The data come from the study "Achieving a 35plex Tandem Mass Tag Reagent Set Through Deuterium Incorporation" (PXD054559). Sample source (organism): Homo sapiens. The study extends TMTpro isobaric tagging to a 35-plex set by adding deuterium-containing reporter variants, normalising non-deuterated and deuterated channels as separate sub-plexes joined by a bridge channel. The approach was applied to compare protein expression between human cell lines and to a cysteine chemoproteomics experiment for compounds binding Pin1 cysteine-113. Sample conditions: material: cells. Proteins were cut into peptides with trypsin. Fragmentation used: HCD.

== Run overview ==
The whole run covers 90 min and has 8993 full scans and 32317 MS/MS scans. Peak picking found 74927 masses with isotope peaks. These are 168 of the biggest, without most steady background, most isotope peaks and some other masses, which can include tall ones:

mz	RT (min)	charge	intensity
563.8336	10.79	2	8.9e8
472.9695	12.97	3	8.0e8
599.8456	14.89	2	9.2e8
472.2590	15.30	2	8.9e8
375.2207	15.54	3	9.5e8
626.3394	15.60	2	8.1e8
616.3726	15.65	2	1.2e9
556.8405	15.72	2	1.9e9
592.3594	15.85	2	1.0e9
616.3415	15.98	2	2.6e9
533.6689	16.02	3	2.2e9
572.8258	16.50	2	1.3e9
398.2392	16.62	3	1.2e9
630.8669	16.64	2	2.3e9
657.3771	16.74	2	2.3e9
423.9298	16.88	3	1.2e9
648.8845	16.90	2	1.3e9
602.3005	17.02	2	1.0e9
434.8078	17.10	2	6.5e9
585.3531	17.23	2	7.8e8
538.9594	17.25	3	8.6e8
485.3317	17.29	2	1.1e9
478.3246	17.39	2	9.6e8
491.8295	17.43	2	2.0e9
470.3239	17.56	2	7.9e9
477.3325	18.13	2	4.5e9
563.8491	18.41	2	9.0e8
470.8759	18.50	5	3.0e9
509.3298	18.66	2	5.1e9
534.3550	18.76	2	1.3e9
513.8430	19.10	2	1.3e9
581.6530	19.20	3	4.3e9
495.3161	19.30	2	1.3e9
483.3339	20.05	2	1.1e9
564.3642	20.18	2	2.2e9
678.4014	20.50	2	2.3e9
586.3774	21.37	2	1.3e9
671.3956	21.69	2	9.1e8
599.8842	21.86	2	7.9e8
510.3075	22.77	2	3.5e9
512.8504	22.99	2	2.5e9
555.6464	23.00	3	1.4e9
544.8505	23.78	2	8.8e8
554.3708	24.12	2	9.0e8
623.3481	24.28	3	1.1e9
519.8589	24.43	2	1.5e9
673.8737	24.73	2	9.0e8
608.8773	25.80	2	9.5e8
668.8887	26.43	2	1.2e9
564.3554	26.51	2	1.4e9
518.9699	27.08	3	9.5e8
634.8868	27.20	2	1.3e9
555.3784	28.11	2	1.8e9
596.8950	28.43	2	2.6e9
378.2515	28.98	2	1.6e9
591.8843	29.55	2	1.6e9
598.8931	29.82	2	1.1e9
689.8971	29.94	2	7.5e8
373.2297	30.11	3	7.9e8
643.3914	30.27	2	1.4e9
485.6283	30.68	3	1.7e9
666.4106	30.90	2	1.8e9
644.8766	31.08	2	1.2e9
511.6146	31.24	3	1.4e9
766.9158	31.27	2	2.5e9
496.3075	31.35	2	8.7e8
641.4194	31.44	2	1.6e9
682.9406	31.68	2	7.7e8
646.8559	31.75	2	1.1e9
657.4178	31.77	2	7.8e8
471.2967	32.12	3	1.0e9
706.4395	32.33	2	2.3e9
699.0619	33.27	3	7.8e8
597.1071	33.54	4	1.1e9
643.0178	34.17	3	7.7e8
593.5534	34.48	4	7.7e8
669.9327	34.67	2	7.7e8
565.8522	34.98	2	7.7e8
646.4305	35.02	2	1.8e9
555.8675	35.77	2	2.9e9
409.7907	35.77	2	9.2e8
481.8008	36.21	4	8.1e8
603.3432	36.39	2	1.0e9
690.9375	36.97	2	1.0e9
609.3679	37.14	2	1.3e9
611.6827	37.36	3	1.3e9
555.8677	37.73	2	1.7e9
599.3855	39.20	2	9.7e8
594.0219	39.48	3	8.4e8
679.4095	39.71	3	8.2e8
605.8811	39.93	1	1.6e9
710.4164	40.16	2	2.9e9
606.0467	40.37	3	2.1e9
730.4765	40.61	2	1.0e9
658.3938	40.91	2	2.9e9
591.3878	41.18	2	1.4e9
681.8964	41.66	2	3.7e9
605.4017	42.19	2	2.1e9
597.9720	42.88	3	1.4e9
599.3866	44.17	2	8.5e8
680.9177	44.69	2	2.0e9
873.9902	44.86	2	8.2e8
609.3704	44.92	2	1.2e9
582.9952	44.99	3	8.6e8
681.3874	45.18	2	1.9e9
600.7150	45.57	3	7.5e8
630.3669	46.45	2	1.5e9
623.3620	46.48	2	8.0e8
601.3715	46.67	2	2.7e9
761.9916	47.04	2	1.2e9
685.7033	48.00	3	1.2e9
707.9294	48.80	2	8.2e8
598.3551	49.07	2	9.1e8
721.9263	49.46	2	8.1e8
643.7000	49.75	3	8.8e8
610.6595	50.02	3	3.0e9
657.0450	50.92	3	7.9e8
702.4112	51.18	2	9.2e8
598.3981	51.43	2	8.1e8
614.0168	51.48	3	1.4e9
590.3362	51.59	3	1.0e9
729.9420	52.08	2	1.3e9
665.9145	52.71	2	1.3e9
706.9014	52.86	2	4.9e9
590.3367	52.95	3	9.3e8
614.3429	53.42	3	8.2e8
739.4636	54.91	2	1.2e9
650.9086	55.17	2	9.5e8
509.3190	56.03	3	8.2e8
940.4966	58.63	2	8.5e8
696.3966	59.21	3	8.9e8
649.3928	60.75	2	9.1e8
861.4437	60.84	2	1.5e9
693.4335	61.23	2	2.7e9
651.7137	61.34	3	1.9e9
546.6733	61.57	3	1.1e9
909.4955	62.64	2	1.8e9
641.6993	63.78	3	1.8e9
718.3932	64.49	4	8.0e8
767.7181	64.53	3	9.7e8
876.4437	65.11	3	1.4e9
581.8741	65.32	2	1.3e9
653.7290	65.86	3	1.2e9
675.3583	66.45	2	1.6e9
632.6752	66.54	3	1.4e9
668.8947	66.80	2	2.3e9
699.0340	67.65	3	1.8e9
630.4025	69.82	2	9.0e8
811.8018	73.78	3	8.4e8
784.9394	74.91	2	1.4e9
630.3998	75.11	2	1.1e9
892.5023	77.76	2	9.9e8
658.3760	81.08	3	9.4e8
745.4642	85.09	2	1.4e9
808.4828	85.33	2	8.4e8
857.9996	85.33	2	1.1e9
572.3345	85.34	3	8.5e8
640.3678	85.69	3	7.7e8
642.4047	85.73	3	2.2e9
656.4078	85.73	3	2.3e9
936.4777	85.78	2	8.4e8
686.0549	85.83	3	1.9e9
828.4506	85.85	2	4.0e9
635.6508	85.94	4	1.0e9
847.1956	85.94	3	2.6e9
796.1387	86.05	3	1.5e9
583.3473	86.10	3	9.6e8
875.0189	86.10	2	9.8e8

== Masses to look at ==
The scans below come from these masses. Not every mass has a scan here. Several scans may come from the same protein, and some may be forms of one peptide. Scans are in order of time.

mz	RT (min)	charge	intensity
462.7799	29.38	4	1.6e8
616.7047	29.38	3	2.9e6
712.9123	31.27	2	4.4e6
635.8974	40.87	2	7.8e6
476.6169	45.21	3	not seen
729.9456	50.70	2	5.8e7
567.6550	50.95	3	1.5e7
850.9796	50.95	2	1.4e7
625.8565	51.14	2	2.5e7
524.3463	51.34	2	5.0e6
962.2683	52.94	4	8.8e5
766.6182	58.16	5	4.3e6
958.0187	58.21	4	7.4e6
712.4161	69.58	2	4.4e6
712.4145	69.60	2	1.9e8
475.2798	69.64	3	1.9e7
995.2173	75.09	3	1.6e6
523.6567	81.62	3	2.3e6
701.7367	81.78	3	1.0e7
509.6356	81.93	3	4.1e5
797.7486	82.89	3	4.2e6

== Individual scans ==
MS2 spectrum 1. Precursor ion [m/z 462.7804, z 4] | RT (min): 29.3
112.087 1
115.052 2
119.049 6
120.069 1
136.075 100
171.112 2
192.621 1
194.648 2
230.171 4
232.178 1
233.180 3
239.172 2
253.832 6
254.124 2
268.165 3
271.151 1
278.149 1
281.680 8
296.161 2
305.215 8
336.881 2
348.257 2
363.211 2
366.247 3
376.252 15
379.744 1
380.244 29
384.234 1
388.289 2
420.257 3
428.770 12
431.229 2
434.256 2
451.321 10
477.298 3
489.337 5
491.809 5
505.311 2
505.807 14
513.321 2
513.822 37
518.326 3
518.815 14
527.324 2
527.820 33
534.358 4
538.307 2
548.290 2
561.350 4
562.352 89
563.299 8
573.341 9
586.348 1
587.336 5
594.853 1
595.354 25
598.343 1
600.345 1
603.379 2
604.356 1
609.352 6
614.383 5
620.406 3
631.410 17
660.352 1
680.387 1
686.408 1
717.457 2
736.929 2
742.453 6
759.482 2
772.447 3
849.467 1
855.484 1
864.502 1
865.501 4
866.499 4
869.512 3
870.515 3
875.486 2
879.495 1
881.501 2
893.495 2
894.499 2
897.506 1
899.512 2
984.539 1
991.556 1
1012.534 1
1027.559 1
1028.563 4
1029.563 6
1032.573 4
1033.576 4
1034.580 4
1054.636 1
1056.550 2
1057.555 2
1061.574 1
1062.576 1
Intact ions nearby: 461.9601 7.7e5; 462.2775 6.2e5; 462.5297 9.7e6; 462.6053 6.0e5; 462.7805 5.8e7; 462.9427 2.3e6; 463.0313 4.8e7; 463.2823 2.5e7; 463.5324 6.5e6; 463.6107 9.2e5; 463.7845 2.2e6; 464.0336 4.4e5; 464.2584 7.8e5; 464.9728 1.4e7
ID: [+304.2071]-ALNRPPTYPT[-18.0106]K[+304.2071]
Certainty: 90%
Peaks accounted for: 112.087 = imm R-NH3, 136.075 = imm Y, 271.151 = internal NR, 278.149 = internal PPT-H2O, 296.161 = internal PPT, 305.215 = intact tag, 348.257 = a1, 376.252 = b1, 380.244 = b4++, 384.234 = internal LNR, 420.257 = b5-NH3++, 428.770 = b5++, 451.321 = y1, 477.298 = b6++, 489.337 = b2, 518.815 = b7-H2O++, 527.820 = b7++, 534.358 = y2, 586.348 = b3-NH3, 600.345 = b8-H2O++, 603.379 = b3, 609.352 = b8++, 614.383 = y3-NH3, 631.410 = y3, 680.387 = y9++, 736.929 = y10++, 742.453 = b4-NH3, 759.482 = b4, 1054.636 = b7

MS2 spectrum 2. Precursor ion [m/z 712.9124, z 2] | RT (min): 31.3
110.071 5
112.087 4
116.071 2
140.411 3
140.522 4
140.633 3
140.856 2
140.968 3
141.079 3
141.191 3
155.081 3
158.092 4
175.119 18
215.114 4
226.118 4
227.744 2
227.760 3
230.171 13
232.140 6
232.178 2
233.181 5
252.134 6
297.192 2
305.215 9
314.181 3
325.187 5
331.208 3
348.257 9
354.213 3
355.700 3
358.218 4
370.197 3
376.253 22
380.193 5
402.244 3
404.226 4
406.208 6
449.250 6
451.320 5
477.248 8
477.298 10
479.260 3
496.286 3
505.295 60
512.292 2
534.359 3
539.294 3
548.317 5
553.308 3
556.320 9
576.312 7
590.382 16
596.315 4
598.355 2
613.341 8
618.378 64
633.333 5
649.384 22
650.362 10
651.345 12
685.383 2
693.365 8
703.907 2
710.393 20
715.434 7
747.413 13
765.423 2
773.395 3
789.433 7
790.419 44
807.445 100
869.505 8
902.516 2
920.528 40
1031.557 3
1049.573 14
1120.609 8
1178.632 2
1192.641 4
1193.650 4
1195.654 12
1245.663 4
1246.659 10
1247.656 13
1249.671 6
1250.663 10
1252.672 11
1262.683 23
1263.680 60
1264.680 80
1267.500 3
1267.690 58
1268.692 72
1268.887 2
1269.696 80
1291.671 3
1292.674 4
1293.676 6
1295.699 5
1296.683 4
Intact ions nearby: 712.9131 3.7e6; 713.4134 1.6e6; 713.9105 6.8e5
ID: [+304.2071]-AELPPGPGAVGR
Certainty: 99%
Peaks accounted for: 112.087 = imm R-NH3, 155.081 = internal PG, 158.092 = y1-NH3, 175.119 = y1, 215.114 = y2-NH3, 226.118 = internal PGA, 232.140 = y2, 252.134 = internal PPG, 305.215 = intact tag, 314.181 = y3-NH3, 325.187 = internal PGAV, 331.208 = y3, 348.257 = a1, 355.700 = y8++, 376.253 = b1, 380.193 = internal PGPGA, 402.244 = y4, 404.226 = y9++, 406.208 = internal PPGPG, 477.248 = internal PPGPGA, 477.298 = a2, 479.260 = internal PGPGAV, 505.295 = b2, 539.294 = y6-NH3, 556.320 = y6, 590.382 = a3, 596.315 = y7-NH3, 613.341 = y7, 618.378 = b3, 693.365 = y8-NH3, 703.907 = precursor-H2O++, 710.393 = y8, 715.434 = b4, 790.419 = y9-NH3, 807.445 = y9, 869.505 = b6, 920.528 = y10, 1031.557 = y11-H2O, 1049.573 = y11

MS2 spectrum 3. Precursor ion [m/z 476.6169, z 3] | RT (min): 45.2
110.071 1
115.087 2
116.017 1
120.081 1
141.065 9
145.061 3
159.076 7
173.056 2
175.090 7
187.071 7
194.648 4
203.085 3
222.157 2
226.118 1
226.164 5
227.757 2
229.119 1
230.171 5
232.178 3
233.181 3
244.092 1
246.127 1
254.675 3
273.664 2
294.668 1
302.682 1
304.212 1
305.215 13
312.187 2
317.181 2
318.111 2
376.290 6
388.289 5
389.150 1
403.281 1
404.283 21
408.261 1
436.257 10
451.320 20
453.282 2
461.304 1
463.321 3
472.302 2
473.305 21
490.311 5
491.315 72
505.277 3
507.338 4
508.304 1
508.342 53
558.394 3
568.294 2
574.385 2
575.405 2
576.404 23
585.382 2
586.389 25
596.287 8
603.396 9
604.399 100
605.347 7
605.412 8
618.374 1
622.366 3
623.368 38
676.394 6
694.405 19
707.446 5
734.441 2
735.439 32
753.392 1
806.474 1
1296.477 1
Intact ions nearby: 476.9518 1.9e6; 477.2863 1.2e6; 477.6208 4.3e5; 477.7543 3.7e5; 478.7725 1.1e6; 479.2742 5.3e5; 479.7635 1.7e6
ID: [+304.2071]-INTTADGK[+304.2071]
Certainty: 80%
Peaks accounted for: 226.164 = y1++, 244.092 = internal ADG, 254.675 = y2++, 305.215 = intact tag, 312.187 = y3++, 451.320 = y1, 491.315 = y2-NH3, 508.342 = y2, 623.368 = y3, 676.394 = y4-H2O, 694.405 = y4, 734.441 = b4

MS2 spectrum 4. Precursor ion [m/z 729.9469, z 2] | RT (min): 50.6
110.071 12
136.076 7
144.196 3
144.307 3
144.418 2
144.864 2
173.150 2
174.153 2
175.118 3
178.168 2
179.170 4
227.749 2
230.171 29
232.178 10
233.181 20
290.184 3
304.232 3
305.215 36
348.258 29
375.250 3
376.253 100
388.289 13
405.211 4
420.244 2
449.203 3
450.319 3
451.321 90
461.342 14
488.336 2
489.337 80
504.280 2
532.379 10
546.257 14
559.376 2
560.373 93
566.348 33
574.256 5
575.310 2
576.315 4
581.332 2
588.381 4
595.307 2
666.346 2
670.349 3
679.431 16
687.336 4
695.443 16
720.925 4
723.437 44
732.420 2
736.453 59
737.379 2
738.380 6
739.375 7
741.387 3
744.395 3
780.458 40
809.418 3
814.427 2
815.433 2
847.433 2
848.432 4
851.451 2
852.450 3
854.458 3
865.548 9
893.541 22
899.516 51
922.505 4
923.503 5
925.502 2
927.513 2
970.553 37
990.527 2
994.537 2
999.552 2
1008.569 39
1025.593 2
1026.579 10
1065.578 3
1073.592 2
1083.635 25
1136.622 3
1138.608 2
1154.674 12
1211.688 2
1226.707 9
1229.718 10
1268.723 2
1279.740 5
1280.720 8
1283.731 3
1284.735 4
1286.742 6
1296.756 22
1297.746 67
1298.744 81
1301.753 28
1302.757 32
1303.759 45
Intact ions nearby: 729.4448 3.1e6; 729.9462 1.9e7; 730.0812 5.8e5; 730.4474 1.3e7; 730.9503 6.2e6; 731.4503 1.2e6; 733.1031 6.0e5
ID: unassigned

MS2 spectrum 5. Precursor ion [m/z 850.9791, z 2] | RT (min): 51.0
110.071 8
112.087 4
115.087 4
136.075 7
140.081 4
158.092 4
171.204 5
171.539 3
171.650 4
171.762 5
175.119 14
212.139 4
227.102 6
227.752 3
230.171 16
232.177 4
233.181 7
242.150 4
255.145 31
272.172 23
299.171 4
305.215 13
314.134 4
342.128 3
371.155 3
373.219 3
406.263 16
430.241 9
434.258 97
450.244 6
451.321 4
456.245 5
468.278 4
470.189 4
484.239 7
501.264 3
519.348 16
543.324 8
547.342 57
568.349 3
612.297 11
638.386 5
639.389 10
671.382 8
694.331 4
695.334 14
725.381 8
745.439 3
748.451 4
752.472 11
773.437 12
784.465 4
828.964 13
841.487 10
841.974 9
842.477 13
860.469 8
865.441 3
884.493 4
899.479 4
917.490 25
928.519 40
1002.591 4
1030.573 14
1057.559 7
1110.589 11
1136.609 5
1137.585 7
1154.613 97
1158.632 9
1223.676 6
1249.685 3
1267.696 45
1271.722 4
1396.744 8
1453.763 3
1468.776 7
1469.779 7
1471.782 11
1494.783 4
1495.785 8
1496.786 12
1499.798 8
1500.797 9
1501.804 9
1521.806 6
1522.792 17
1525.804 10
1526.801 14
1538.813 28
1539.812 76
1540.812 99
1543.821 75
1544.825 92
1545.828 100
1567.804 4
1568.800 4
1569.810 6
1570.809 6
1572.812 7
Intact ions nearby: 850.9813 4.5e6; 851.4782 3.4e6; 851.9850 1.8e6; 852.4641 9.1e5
ID: [+304.2071]-ELPESGIQLGTPR
Certainty: 99%
Peaks accounted for: 112.087 = imm R-NH3, 158.092 = y1-NH3, 175.119 = y1, 227.102 = internal PE, 242.150 = internal IQ, 255.145 = y2-NH3, 272.172 = y2, 299.171 = internal GIQ, 305.215 = intact tag, 314.134 = internal PES, 371.155 = internal PESG, 373.219 = y3, 406.263 = a1, 430.241 = y4, 434.258 = b1, 456.245 = y9-NH3++, 484.239 = internal PESGI, 519.348 = a2, 543.324 = y5, 547.342 = b2, 612.297 = internal PESGIQ, 671.382 = y6, 745.439 = a4, 773.437 = b4, 784.465 = y7, 841.487 = y8, 841.974 = precursor-H2O++, 842.477 = precursor-H2O++ isotope, 860.469 = b5, 899.479 = b6-H2O, 917.490 = b6, 928.519 = y9, 1030.573 = b7, 1057.559 = y10, 1136.609 = y11-H2O, 1137.585 = y11-NH3, 1154.613 = y11, 1158.632 = b8, 1249.685 = y12-H2O, 1267.696 = y12, 1271.722 = b9

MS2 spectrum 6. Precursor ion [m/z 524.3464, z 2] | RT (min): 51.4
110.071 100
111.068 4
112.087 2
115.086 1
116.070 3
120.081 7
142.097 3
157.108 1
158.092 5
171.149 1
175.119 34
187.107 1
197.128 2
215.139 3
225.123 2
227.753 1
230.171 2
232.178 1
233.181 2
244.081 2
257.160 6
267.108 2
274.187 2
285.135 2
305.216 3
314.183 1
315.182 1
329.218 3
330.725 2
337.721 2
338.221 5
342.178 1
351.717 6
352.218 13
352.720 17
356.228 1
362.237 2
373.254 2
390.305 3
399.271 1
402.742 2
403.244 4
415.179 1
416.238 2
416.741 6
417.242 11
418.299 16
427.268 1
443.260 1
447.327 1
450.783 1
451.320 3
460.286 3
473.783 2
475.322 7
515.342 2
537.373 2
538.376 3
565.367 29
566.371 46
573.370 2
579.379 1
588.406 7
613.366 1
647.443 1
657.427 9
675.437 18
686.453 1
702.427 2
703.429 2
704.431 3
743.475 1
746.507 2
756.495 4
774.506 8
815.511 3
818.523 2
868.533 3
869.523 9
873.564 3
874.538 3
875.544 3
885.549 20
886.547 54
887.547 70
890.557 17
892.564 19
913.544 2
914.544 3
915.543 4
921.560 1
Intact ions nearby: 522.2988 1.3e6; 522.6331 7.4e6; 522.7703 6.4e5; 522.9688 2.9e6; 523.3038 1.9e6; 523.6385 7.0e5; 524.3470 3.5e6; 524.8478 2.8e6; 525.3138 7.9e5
ID: [+304.2071]-GLLSVVR
Certainty: 99%
Peaks accounted for: 112.087 = imm R-NH3, 157.108 = y1-H2O, 158.092 = y1-NH3, 175.119 = y1, 257.160 = y2-NH3, 274.187 = y2, 305.216 = intact tag, 356.228 = y3-NH3, 362.237 = b1, 373.254 = y3, 443.260 = y4-NH3, 447.327 = a2, 460.286 = y4, 475.322 = b2, 515.342 = precursor-H2O++, 573.370 = y5, 588.406 = b3, 647.443 = a4, 657.427 = b4-H2O, 675.437 = b4, 686.453 = y6, 746.507 = a5, 756.495 = b5-H2O, 774.506 = b5, 873.564 = b6

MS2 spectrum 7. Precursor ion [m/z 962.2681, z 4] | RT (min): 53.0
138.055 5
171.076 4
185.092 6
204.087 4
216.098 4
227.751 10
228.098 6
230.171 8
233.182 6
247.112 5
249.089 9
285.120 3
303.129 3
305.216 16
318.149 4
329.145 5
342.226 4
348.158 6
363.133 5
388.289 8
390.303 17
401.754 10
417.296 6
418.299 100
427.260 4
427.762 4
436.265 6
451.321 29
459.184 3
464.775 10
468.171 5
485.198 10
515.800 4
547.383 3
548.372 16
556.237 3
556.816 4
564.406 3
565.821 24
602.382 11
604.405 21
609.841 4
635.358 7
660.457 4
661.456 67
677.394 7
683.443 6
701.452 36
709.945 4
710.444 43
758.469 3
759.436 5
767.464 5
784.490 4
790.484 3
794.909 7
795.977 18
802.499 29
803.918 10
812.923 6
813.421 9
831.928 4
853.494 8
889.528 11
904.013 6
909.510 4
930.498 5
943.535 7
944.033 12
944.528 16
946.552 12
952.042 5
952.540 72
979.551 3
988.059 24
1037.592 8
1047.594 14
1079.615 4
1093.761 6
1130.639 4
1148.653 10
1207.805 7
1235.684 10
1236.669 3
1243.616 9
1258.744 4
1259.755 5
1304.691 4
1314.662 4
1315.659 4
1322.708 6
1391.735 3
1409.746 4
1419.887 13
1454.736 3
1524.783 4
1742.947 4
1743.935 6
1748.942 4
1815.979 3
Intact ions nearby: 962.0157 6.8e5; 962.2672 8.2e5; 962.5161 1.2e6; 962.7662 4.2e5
ID: [+304.2071]-IPSVTSGTTSSSNTM[+15.9949]VAPTDGNPDNK[+304.2071]PIK[+304.2071] as its M+1 isotope
Certainty: 98%
Peaks accounted for: 185.092 = internal PS, 216.098 = internal NT, 247.112 = internal M[+15.9949]V, 249.089 = internal TM[+15.9949], 285.120 = internal SNT-H2O, 303.129 = internal SNT, 305.216 = intact tag, 318.149 = internal M[+15.9949]VA, 348.158 = internal TM[+15.9949]V, 363.133 = internal NTM[+15.9949], 390.303 = a1, 418.299 = b1, 451.321 = y1, 485.198 = internal PTDGN, 547.383 = y4++, 564.406 = y2, 602.382 = b3, 604.405 = y5++, 635.358 = y12+++, 661.456 = y3, 683.443 = b4-H2O, 701.452 = b4, 710.444 = y7++, 758.469 = y8-H2O++, 759.436 = internal PDNK[+304.2071], 767.464 = y8++, 784.490 = b5-H2O, 795.977 = y9++, 802.499 = b5, 853.494 = y10++, 889.528 = b6, 904.013 = y11++, 943.535 = y12-H2O++, 944.033 = y12-NH3++, 944.528 = y12-NH3++ isotope, 946.552 = b7, 952.540 = y12++, 979.551 = y13-NH3++, 988.059 = y13++, 1037.592 = y14++, 1047.594 = b8, 1093.761 = y4, 1130.639 = b9-H2O, 1148.653 = b9, 1207.805 = y5, 1235.684 = b10, 1304.691 = b11-H2O, 1322.708 = b11, 1391.735 = b12-H2O, 1409.746 = b12, 1419.887 = y7

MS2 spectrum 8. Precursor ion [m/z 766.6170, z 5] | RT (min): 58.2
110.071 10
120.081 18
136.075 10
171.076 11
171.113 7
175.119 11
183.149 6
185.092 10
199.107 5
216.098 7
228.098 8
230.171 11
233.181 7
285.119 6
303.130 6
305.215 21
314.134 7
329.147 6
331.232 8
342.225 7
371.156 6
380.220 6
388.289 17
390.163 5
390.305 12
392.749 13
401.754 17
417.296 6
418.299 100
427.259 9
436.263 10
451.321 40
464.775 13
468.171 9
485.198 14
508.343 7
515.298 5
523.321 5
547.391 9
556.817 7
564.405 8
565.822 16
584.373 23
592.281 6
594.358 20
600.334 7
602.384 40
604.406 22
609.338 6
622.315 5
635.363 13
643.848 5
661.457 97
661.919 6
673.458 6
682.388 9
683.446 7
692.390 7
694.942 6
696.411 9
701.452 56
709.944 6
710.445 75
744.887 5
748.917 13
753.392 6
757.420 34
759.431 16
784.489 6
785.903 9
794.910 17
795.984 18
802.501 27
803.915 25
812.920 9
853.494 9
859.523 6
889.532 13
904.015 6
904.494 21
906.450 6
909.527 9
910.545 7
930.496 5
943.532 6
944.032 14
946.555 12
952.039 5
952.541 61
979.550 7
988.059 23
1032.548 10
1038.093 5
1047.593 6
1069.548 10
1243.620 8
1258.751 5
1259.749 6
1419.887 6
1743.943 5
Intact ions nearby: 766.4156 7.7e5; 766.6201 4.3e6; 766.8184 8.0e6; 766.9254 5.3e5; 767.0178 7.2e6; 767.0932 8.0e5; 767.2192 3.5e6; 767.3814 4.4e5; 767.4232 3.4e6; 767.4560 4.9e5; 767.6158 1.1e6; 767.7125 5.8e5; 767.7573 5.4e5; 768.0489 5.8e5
ID: [+304.2071]-IPSVTSGTTSSSNTMVAPTDGNPDNK[+304.2071]PIK[+304.2071]
Certainty: 99%
Peaks accounted for: 171.113 = internal VA, 185.092 = internal PS, 199.107 = internal PT, 216.098 = internal NT, 285.119 = internal SNT-H2O, 303.130 = internal SNT, 305.215 = intact tag, 314.134 = internal PTD, 331.232 = y3++, 371.156 = internal PTDG, 390.163 = internal SSNT, 390.305 = a1, 418.299 = b1, 451.321 = y1, 485.198 = internal PTDGN, 564.405 = y2, 584.373 = b3-H2O, 602.384 = b3, 604.406 = y5++, 635.363 = y12+++, 661.457 = y3, 661.919 = y6++, 673.458 = a4, 683.446 = b4-H2O, 701.452 = b4, 710.445 = y7++, 759.431 = internal PDNK[+304.2071], 784.489 = b5-H2O, 795.984 = y9++, 802.501 = b5, 853.494 = y10++, 889.532 = b6, 904.015 = y11++, 943.532 = y12-H2O++, 944.032 = y12-NH3++, 946.555 = b7, 952.541 = y12++, 979.550 = y13-NH3++, 988.059 = y13++, 1047.593 = b8, 1419.887 = y7

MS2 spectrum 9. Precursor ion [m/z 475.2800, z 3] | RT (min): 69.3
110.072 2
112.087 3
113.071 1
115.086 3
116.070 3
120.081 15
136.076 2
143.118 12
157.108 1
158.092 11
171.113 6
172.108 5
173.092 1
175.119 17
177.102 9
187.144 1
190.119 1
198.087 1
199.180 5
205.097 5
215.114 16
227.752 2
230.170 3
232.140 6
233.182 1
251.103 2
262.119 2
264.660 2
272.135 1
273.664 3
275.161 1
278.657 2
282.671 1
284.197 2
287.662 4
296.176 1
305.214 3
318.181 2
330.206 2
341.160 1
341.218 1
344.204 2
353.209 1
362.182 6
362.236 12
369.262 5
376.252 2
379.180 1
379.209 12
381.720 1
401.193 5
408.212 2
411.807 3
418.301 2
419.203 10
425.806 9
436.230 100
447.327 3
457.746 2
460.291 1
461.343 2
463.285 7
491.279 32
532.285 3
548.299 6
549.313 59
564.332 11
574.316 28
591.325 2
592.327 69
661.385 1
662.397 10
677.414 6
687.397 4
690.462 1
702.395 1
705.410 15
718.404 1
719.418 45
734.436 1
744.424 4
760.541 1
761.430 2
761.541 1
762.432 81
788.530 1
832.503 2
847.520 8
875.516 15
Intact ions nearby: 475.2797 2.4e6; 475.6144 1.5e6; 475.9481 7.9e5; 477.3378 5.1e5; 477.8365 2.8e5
ID: [+304.2071]-GETLGLIGFGR
Certainty: 99%
Peaks accounted for: 112.087 = imm R-NH3, 120.081 = imm F, 143.118 = internal LG-CO, 157.108 = y1-H2O, 158.092 = y1-NH3, 171.113 = internal LG, 175.119 = y1, 177.102 = internal GF-CO, 205.097 = internal GF, 215.114 = y2-NH3, 232.140 = y2, 262.119 = internal GFG, 275.161 = y5++, 284.197 = internal LGL, 305.214 = intact tag, 318.181 = internal IGF, 341.218 = internal GLIG, 362.182 = y3-NH3, 362.236 = b1, 379.209 = y3, 419.203 = y4-NH3, 436.230 = y4, 463.285 = a2, 491.279 = b2, 532.285 = y5-NH3, 549.313 = y5, 564.332 = a3, 574.316 = b3-H2O, 592.327 = b3, 662.397 = y6, 677.414 = a4, 687.397 = b4-H2O, 702.395 = y7-NH3, 705.410 = b4, 719.418 = y7, 734.436 = a5, 744.424 = b5-H2O, 762.432 = b5, 832.503 = y8, 847.520 = a6, 875.516 = b6

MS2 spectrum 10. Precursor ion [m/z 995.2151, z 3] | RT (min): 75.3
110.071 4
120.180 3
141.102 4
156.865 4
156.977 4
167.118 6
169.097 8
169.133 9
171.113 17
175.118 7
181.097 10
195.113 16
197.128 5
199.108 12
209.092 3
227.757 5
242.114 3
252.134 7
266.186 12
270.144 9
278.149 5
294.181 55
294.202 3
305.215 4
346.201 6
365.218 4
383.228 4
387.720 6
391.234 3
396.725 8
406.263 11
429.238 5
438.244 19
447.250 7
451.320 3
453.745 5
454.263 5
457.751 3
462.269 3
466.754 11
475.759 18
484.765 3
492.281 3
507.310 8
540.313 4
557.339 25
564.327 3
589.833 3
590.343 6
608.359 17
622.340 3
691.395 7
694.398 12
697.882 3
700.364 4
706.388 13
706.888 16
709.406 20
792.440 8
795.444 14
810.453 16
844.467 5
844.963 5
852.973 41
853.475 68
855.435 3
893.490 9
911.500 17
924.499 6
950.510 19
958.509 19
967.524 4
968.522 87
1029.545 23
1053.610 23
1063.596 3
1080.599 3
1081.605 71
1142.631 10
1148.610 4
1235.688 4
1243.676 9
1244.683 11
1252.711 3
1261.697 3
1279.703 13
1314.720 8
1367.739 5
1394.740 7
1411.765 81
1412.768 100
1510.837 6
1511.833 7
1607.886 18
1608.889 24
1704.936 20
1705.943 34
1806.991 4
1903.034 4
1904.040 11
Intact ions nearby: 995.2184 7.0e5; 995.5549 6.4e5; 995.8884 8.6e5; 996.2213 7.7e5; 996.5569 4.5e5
ID: [+304.2071]-TTTTTTGLPTPPVPATLAYTHPALTR
Certainty: 99%
Peaks accounted for: 110.071 = imm H, 141.102 = internal PA-CO, 167.118 = internal PP-CO, 169.097 = internal PA, 169.133 = internal PV-CO, 171.113 = internal GL, 175.118 = y1, 181.097 = internal PT-H2O, 195.113 = internal PP, 197.128 = internal PV, 199.108 = internal PT, 252.134 = internal PAT-H2O, 270.144 = internal PAT, 294.181 = internal PPV, 305.215 = intact tag, 365.218 = internal PVPA, 383.228 = internal PATL, 391.234 = internal PPVP, 406.263 = b1, 454.263 = internal PATLA, 462.269 = internal PPVPA, 492.281 = internal PTPPV, 507.310 = b2, 540.313 = y5-NH3, 557.339 = y5, 590.343 = b3-H2O, 608.359 = b3, 622.340 = y11++, 691.395 = b4-H2O, 694.398 = y6, 706.388 = y13++, 706.888 = y13++ isotope, 709.406 = b4, 792.440 = b5-H2O, 795.444 = y7, 810.453 = b5, 844.467 = y16-NH3++, 844.963 = y16-NH3++ isotope, 852.973 = y16++, 853.475 = y16++ isotope, 893.490 = b6-H2O, 911.500 = b6, 950.510 = b7-H2O, 958.509 = y8, 968.522 = b7, 1029.545 = y9, 1053.610 = a8, 1063.596 = b8-H2O, 1081.605 = b8, 1142.631 = y10, 1243.676 = y11, 1244.683 = y11 isotope, 1261.697 = b10-H2O, 1279.703 = b10, 1314.720 = y12, 1394.740 = y13-NH3, 1411.765 = y13, 1412.768 = y13 isotope, 1510.837 = y14, 1511.833 = y14 isotope, 1607.886 = y15, 1608.889 = y15 isotope, 1704.936 = y16, 1705.943 = y16 isotope, 1903.034 = y18

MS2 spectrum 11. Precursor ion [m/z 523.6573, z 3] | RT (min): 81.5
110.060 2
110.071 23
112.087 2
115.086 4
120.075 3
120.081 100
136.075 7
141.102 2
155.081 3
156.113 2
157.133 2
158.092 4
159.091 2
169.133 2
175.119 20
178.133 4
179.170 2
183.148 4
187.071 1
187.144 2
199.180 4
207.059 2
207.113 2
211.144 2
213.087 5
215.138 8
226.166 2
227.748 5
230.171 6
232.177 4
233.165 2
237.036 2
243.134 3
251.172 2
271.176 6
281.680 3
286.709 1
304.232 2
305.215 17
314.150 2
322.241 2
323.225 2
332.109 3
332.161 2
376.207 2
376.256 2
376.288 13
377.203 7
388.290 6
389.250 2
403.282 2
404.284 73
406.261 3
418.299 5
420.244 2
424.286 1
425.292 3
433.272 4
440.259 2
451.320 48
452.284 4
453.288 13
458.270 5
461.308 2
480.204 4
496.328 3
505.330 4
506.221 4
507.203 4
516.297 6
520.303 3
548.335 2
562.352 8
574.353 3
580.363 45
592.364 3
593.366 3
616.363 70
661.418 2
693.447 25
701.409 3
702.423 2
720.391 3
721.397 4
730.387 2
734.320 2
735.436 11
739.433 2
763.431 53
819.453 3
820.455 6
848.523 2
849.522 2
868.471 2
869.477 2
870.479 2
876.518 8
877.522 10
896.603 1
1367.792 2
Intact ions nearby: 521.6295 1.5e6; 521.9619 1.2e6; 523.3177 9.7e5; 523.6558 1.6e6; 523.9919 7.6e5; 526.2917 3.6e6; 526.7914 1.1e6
ID: [+304.2071]-VPDFILEK[+304.2071]
Certainty: 85%
Peaks accounted for: 120.081 = imm F, 213.087 = internal PD, 215.138 = internal LE-CO, 226.166 = y1++, 243.134 = internal LE, 281.680 = y2-H2O++, 305.215 = intact tag, 376.288 = a1, 404.284 = b1, 451.320 = y1, 562.352 = y2-H2O, 580.363 = y2, 616.363 = b3, 693.447 = y3, 735.436 = a4, 763.431 = b4, 848.523 = a5, 876.518 = b5

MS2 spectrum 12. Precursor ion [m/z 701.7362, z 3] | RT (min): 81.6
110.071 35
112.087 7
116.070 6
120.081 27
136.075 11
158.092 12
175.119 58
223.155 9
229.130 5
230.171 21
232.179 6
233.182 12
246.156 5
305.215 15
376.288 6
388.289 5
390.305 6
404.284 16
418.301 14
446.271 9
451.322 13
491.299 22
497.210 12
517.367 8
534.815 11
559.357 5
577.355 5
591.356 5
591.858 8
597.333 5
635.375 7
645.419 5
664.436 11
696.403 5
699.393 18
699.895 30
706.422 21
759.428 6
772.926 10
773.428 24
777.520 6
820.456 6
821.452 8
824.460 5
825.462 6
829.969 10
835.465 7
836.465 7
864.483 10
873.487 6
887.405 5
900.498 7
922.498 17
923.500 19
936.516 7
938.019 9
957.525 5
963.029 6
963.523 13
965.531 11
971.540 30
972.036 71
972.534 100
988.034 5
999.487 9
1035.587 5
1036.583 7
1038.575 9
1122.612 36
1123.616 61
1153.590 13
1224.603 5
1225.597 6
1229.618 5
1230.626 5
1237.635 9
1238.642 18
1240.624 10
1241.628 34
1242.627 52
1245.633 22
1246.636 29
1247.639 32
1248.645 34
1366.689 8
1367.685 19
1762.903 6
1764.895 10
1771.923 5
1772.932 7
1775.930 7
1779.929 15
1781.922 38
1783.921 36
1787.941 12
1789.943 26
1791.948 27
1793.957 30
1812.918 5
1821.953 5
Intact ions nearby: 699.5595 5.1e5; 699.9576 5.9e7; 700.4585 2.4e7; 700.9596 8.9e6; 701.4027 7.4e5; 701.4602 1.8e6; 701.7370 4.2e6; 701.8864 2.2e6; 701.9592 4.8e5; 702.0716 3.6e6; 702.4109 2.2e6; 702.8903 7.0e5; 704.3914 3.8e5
ID: [+304.2071]-K[+304.2071]EDSISEFLSLAR
Certainty: 99%
Peaks accounted for: 112.087 = imm R-NH3, 120.081 = imm F, 158.092 = y1-NH3, 175.119 = y1, 229.130 = y2-NH3, 246.156 = y2, 305.215 = intact tag, 446.271 = y4, 491.299 = b3++, 534.815 = b4++, 559.357 = y5, 591.356 = b5++, 699.393 = b7++, 699.895 = b7++ isotope, 706.422 = y6, 772.926 = b8++, 820.456 = b9-H2O++, 835.465 = y7, 864.483 = b10-NH3++, 922.498 = y8, 923.500 = y8 isotope, 1035.587 = y9, 1122.612 = y10, 1237.635 = y11, 1366.689 = y12

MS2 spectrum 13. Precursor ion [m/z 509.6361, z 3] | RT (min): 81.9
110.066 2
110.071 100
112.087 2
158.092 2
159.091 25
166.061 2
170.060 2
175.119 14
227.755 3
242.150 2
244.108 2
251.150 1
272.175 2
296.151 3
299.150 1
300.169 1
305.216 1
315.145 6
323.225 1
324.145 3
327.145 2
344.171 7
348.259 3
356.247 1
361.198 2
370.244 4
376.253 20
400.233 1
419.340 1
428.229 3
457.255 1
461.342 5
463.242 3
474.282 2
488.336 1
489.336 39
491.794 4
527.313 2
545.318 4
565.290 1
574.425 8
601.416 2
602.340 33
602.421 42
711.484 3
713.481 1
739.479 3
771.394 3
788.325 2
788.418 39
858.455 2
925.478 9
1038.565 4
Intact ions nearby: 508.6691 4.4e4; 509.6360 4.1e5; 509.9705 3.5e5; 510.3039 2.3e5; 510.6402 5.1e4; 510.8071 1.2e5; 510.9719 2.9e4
ID: [+304.2071]-ALLHWGALWR
Certainty: 99%
Peaks accounted for: 110.071 = imm H, 112.087 = imm R-NH3, 158.092 = y1-NH3, 159.091 = imm W, 175.119 = y1, 242.150 = internal GAL, 244.108 = internal WG, 251.150 = internal LH, 272.175 = internal LW-CO, 296.151 = internal HW-CO, 300.169 = internal LW, 305.216 = intact tag, 315.145 = internal WGA, 324.145 = internal HW, 344.171 = y2-NH3, 348.259 = a1, 361.198 = y2, 370.244 = b4++, 376.253 = b1, 428.229 = internal WGAL, 457.255 = y3-NH3, 461.342 = a2, 463.242 = y7++, 474.282 = y3, 489.336 = b2, 491.794 = b6++, 527.313 = b7++, 545.318 = y4, 574.425 = a3, 602.340 = y5, 602.421 = b3, 711.484 = a4, 739.479 = b4, 771.394 = y6-NH3, 788.418 = y6, 925.478 = y7, 1038.565 = y8

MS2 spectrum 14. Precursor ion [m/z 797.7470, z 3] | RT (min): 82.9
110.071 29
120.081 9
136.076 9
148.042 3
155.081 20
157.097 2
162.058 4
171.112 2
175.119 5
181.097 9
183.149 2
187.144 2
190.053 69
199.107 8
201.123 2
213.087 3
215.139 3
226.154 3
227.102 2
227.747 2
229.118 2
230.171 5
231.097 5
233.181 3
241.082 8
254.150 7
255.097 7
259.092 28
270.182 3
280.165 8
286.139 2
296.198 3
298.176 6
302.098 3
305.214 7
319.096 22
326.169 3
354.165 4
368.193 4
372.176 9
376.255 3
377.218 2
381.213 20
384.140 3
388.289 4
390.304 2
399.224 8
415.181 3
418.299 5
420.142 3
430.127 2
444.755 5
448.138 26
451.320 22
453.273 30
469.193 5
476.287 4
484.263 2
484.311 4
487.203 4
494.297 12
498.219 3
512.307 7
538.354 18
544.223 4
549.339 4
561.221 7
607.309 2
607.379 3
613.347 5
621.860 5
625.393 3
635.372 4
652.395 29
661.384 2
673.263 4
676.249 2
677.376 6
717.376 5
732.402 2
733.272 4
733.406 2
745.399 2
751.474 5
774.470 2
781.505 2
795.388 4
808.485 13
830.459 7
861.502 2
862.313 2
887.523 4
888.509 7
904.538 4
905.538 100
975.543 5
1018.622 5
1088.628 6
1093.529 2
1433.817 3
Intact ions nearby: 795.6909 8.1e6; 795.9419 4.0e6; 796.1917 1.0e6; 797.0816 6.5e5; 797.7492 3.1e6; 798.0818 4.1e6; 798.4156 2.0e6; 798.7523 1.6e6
ID: [+42.0106]-M[+15.9949]EELDGEPTVTLIPGVNSK[+304.2071]
Certainty: 99%
Peaks accounted for: 155.081 = internal PG, 157.097 = internal GV, 162.058 = a1, 171.112 = internal PT-CO, 181.097 = internal PT-H2O, 187.144 = internal TL-CO, 190.053 = b1, 199.107 = internal PT, 201.123 = internal TV, 215.139 = internal TL, 227.102 = internal EP, 229.118 = internal LD, 231.097 = internal EE-CO, 241.082 = internal EE-H2O, 254.150 = internal PGV, 255.097 = b2-CH4SO, 259.092 = internal EE, 280.165 = internal PTV-H2O, 286.139 = internal LDG, 298.176 = internal PTV, 302.098 = internal DGE, 305.214 = intact tag, 319.096 = b2, 354.165 = internal EEL-H2O, 368.193 = internal PGVN, 372.176 = internal EEL, 384.140 = b3-CH4SO, 399.224 = internal PTVT, 415.181 = internal ELDG, 420.142 = a3, 430.127 = b3-H2O, 444.755 = y6-NH3++, 448.138 = b3, 451.320 = y1, 453.273 = y6++, 487.203 = internal EELD, 512.307 = internal PTVTL, 538.354 = y2, 561.221 = b4, 625.393 = internal PTVTLI, 635.372 = y3-NH3, 652.395 = y3, 676.249 = b5, 733.272 = b6, 808.485 = y5, 862.313 = b7, 887.523 = y6-H2O, 888.509 = y6-NH3, 905.538 = y6, 1018.622 = y7

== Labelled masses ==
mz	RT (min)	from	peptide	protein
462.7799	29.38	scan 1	[+304.2071]-ALNRPPTYPT[-18.0106]K[+304.2071]	EIF5
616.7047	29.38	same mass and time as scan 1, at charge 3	[+304.2071]-ALNRPPTYPT[-18.0106]K[+304.2071]	EIF5
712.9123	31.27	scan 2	[+304.2071]-AELPPGPGAVGR	EIF2B4
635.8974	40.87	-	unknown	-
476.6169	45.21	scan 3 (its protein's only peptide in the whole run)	[+304.2071]-INTTADGK[+304.2071] (uncertain)	ABL2, if the peptide is right (rests on one peptide)
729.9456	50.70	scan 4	unknown	-
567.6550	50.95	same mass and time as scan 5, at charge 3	[+304.2071]-ELPESGIQLGTPR	EIF2B4
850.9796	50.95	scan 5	[+304.2071]-ELPESGIQLGTPR	EIF2B4
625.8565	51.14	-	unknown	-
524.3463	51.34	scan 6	[+304.2071]-GLLSVVR	NBEAL2
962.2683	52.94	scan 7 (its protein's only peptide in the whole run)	[+304.2071]-IPSVTSGTTSSSNTM[+15.9949]VAPTDGNPDNK[+304.2071]PIK[+304.2071] as its M+1 isotope	FRYL (rests on one peptide)
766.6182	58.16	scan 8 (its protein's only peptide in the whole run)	[+304.2071]-IPSVTSGTTSSSNTMVAPTDGNPDNK[+304.2071]PIK[+304.2071]	FRYL (rests on one peptide)
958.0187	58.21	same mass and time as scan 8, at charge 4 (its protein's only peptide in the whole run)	[+304.2071]-IPSVTSGTTSSSNTMVAPTDGNPDNK[+304.2071]PIK[+304.2071]	FRYL (rests on one peptide)
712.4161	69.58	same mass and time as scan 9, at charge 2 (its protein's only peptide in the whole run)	[+304.2071]-GETLGLIGFGR	CTBP2 (rests on one peptide)
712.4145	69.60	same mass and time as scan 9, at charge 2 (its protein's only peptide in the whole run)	[+304.2071]-GETLGLIGFGR	CTBP2 (rests on one peptide)
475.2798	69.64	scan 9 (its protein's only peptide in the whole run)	[+304.2071]-GETLGLIGFGR	CTBP2 (rests on one peptide)
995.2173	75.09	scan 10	[+304.2071]-TTTTTTGLPTPPVPATLAYTHPALTR	NBEAL2
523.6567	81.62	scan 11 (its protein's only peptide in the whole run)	[+304.2071]-VPDFILEK[+304.2071]	ARHGAP11A (rests on one peptide)
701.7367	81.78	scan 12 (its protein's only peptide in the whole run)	[+304.2071]-K[+304.2071]EDSISEFLSLAR	GPATCH1 (rests on one peptide)
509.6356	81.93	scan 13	[+304.2071]-ALLHWGALWR	NBEAL2
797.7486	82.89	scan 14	[+42.0106]-M[+15.9949]EELDGEPTVTLIPGVNSK[+304.2071]	NUP85

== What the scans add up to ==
- Scans 2 and 5: 2 peptides of Translation initiation factor eIF2B subunit delta (EIF2B4, Q9UI10). These scans cover residues 18-29 and 76-88 of its 523 residues.
- Scans 6, 10 and 13: 3 peptides of Neurobeachin-like protein 2 (NBEAL2, Q6ZNJ1). These scans cover residues 228-234, 731-756 and 1799-1808 of its 2754 residues.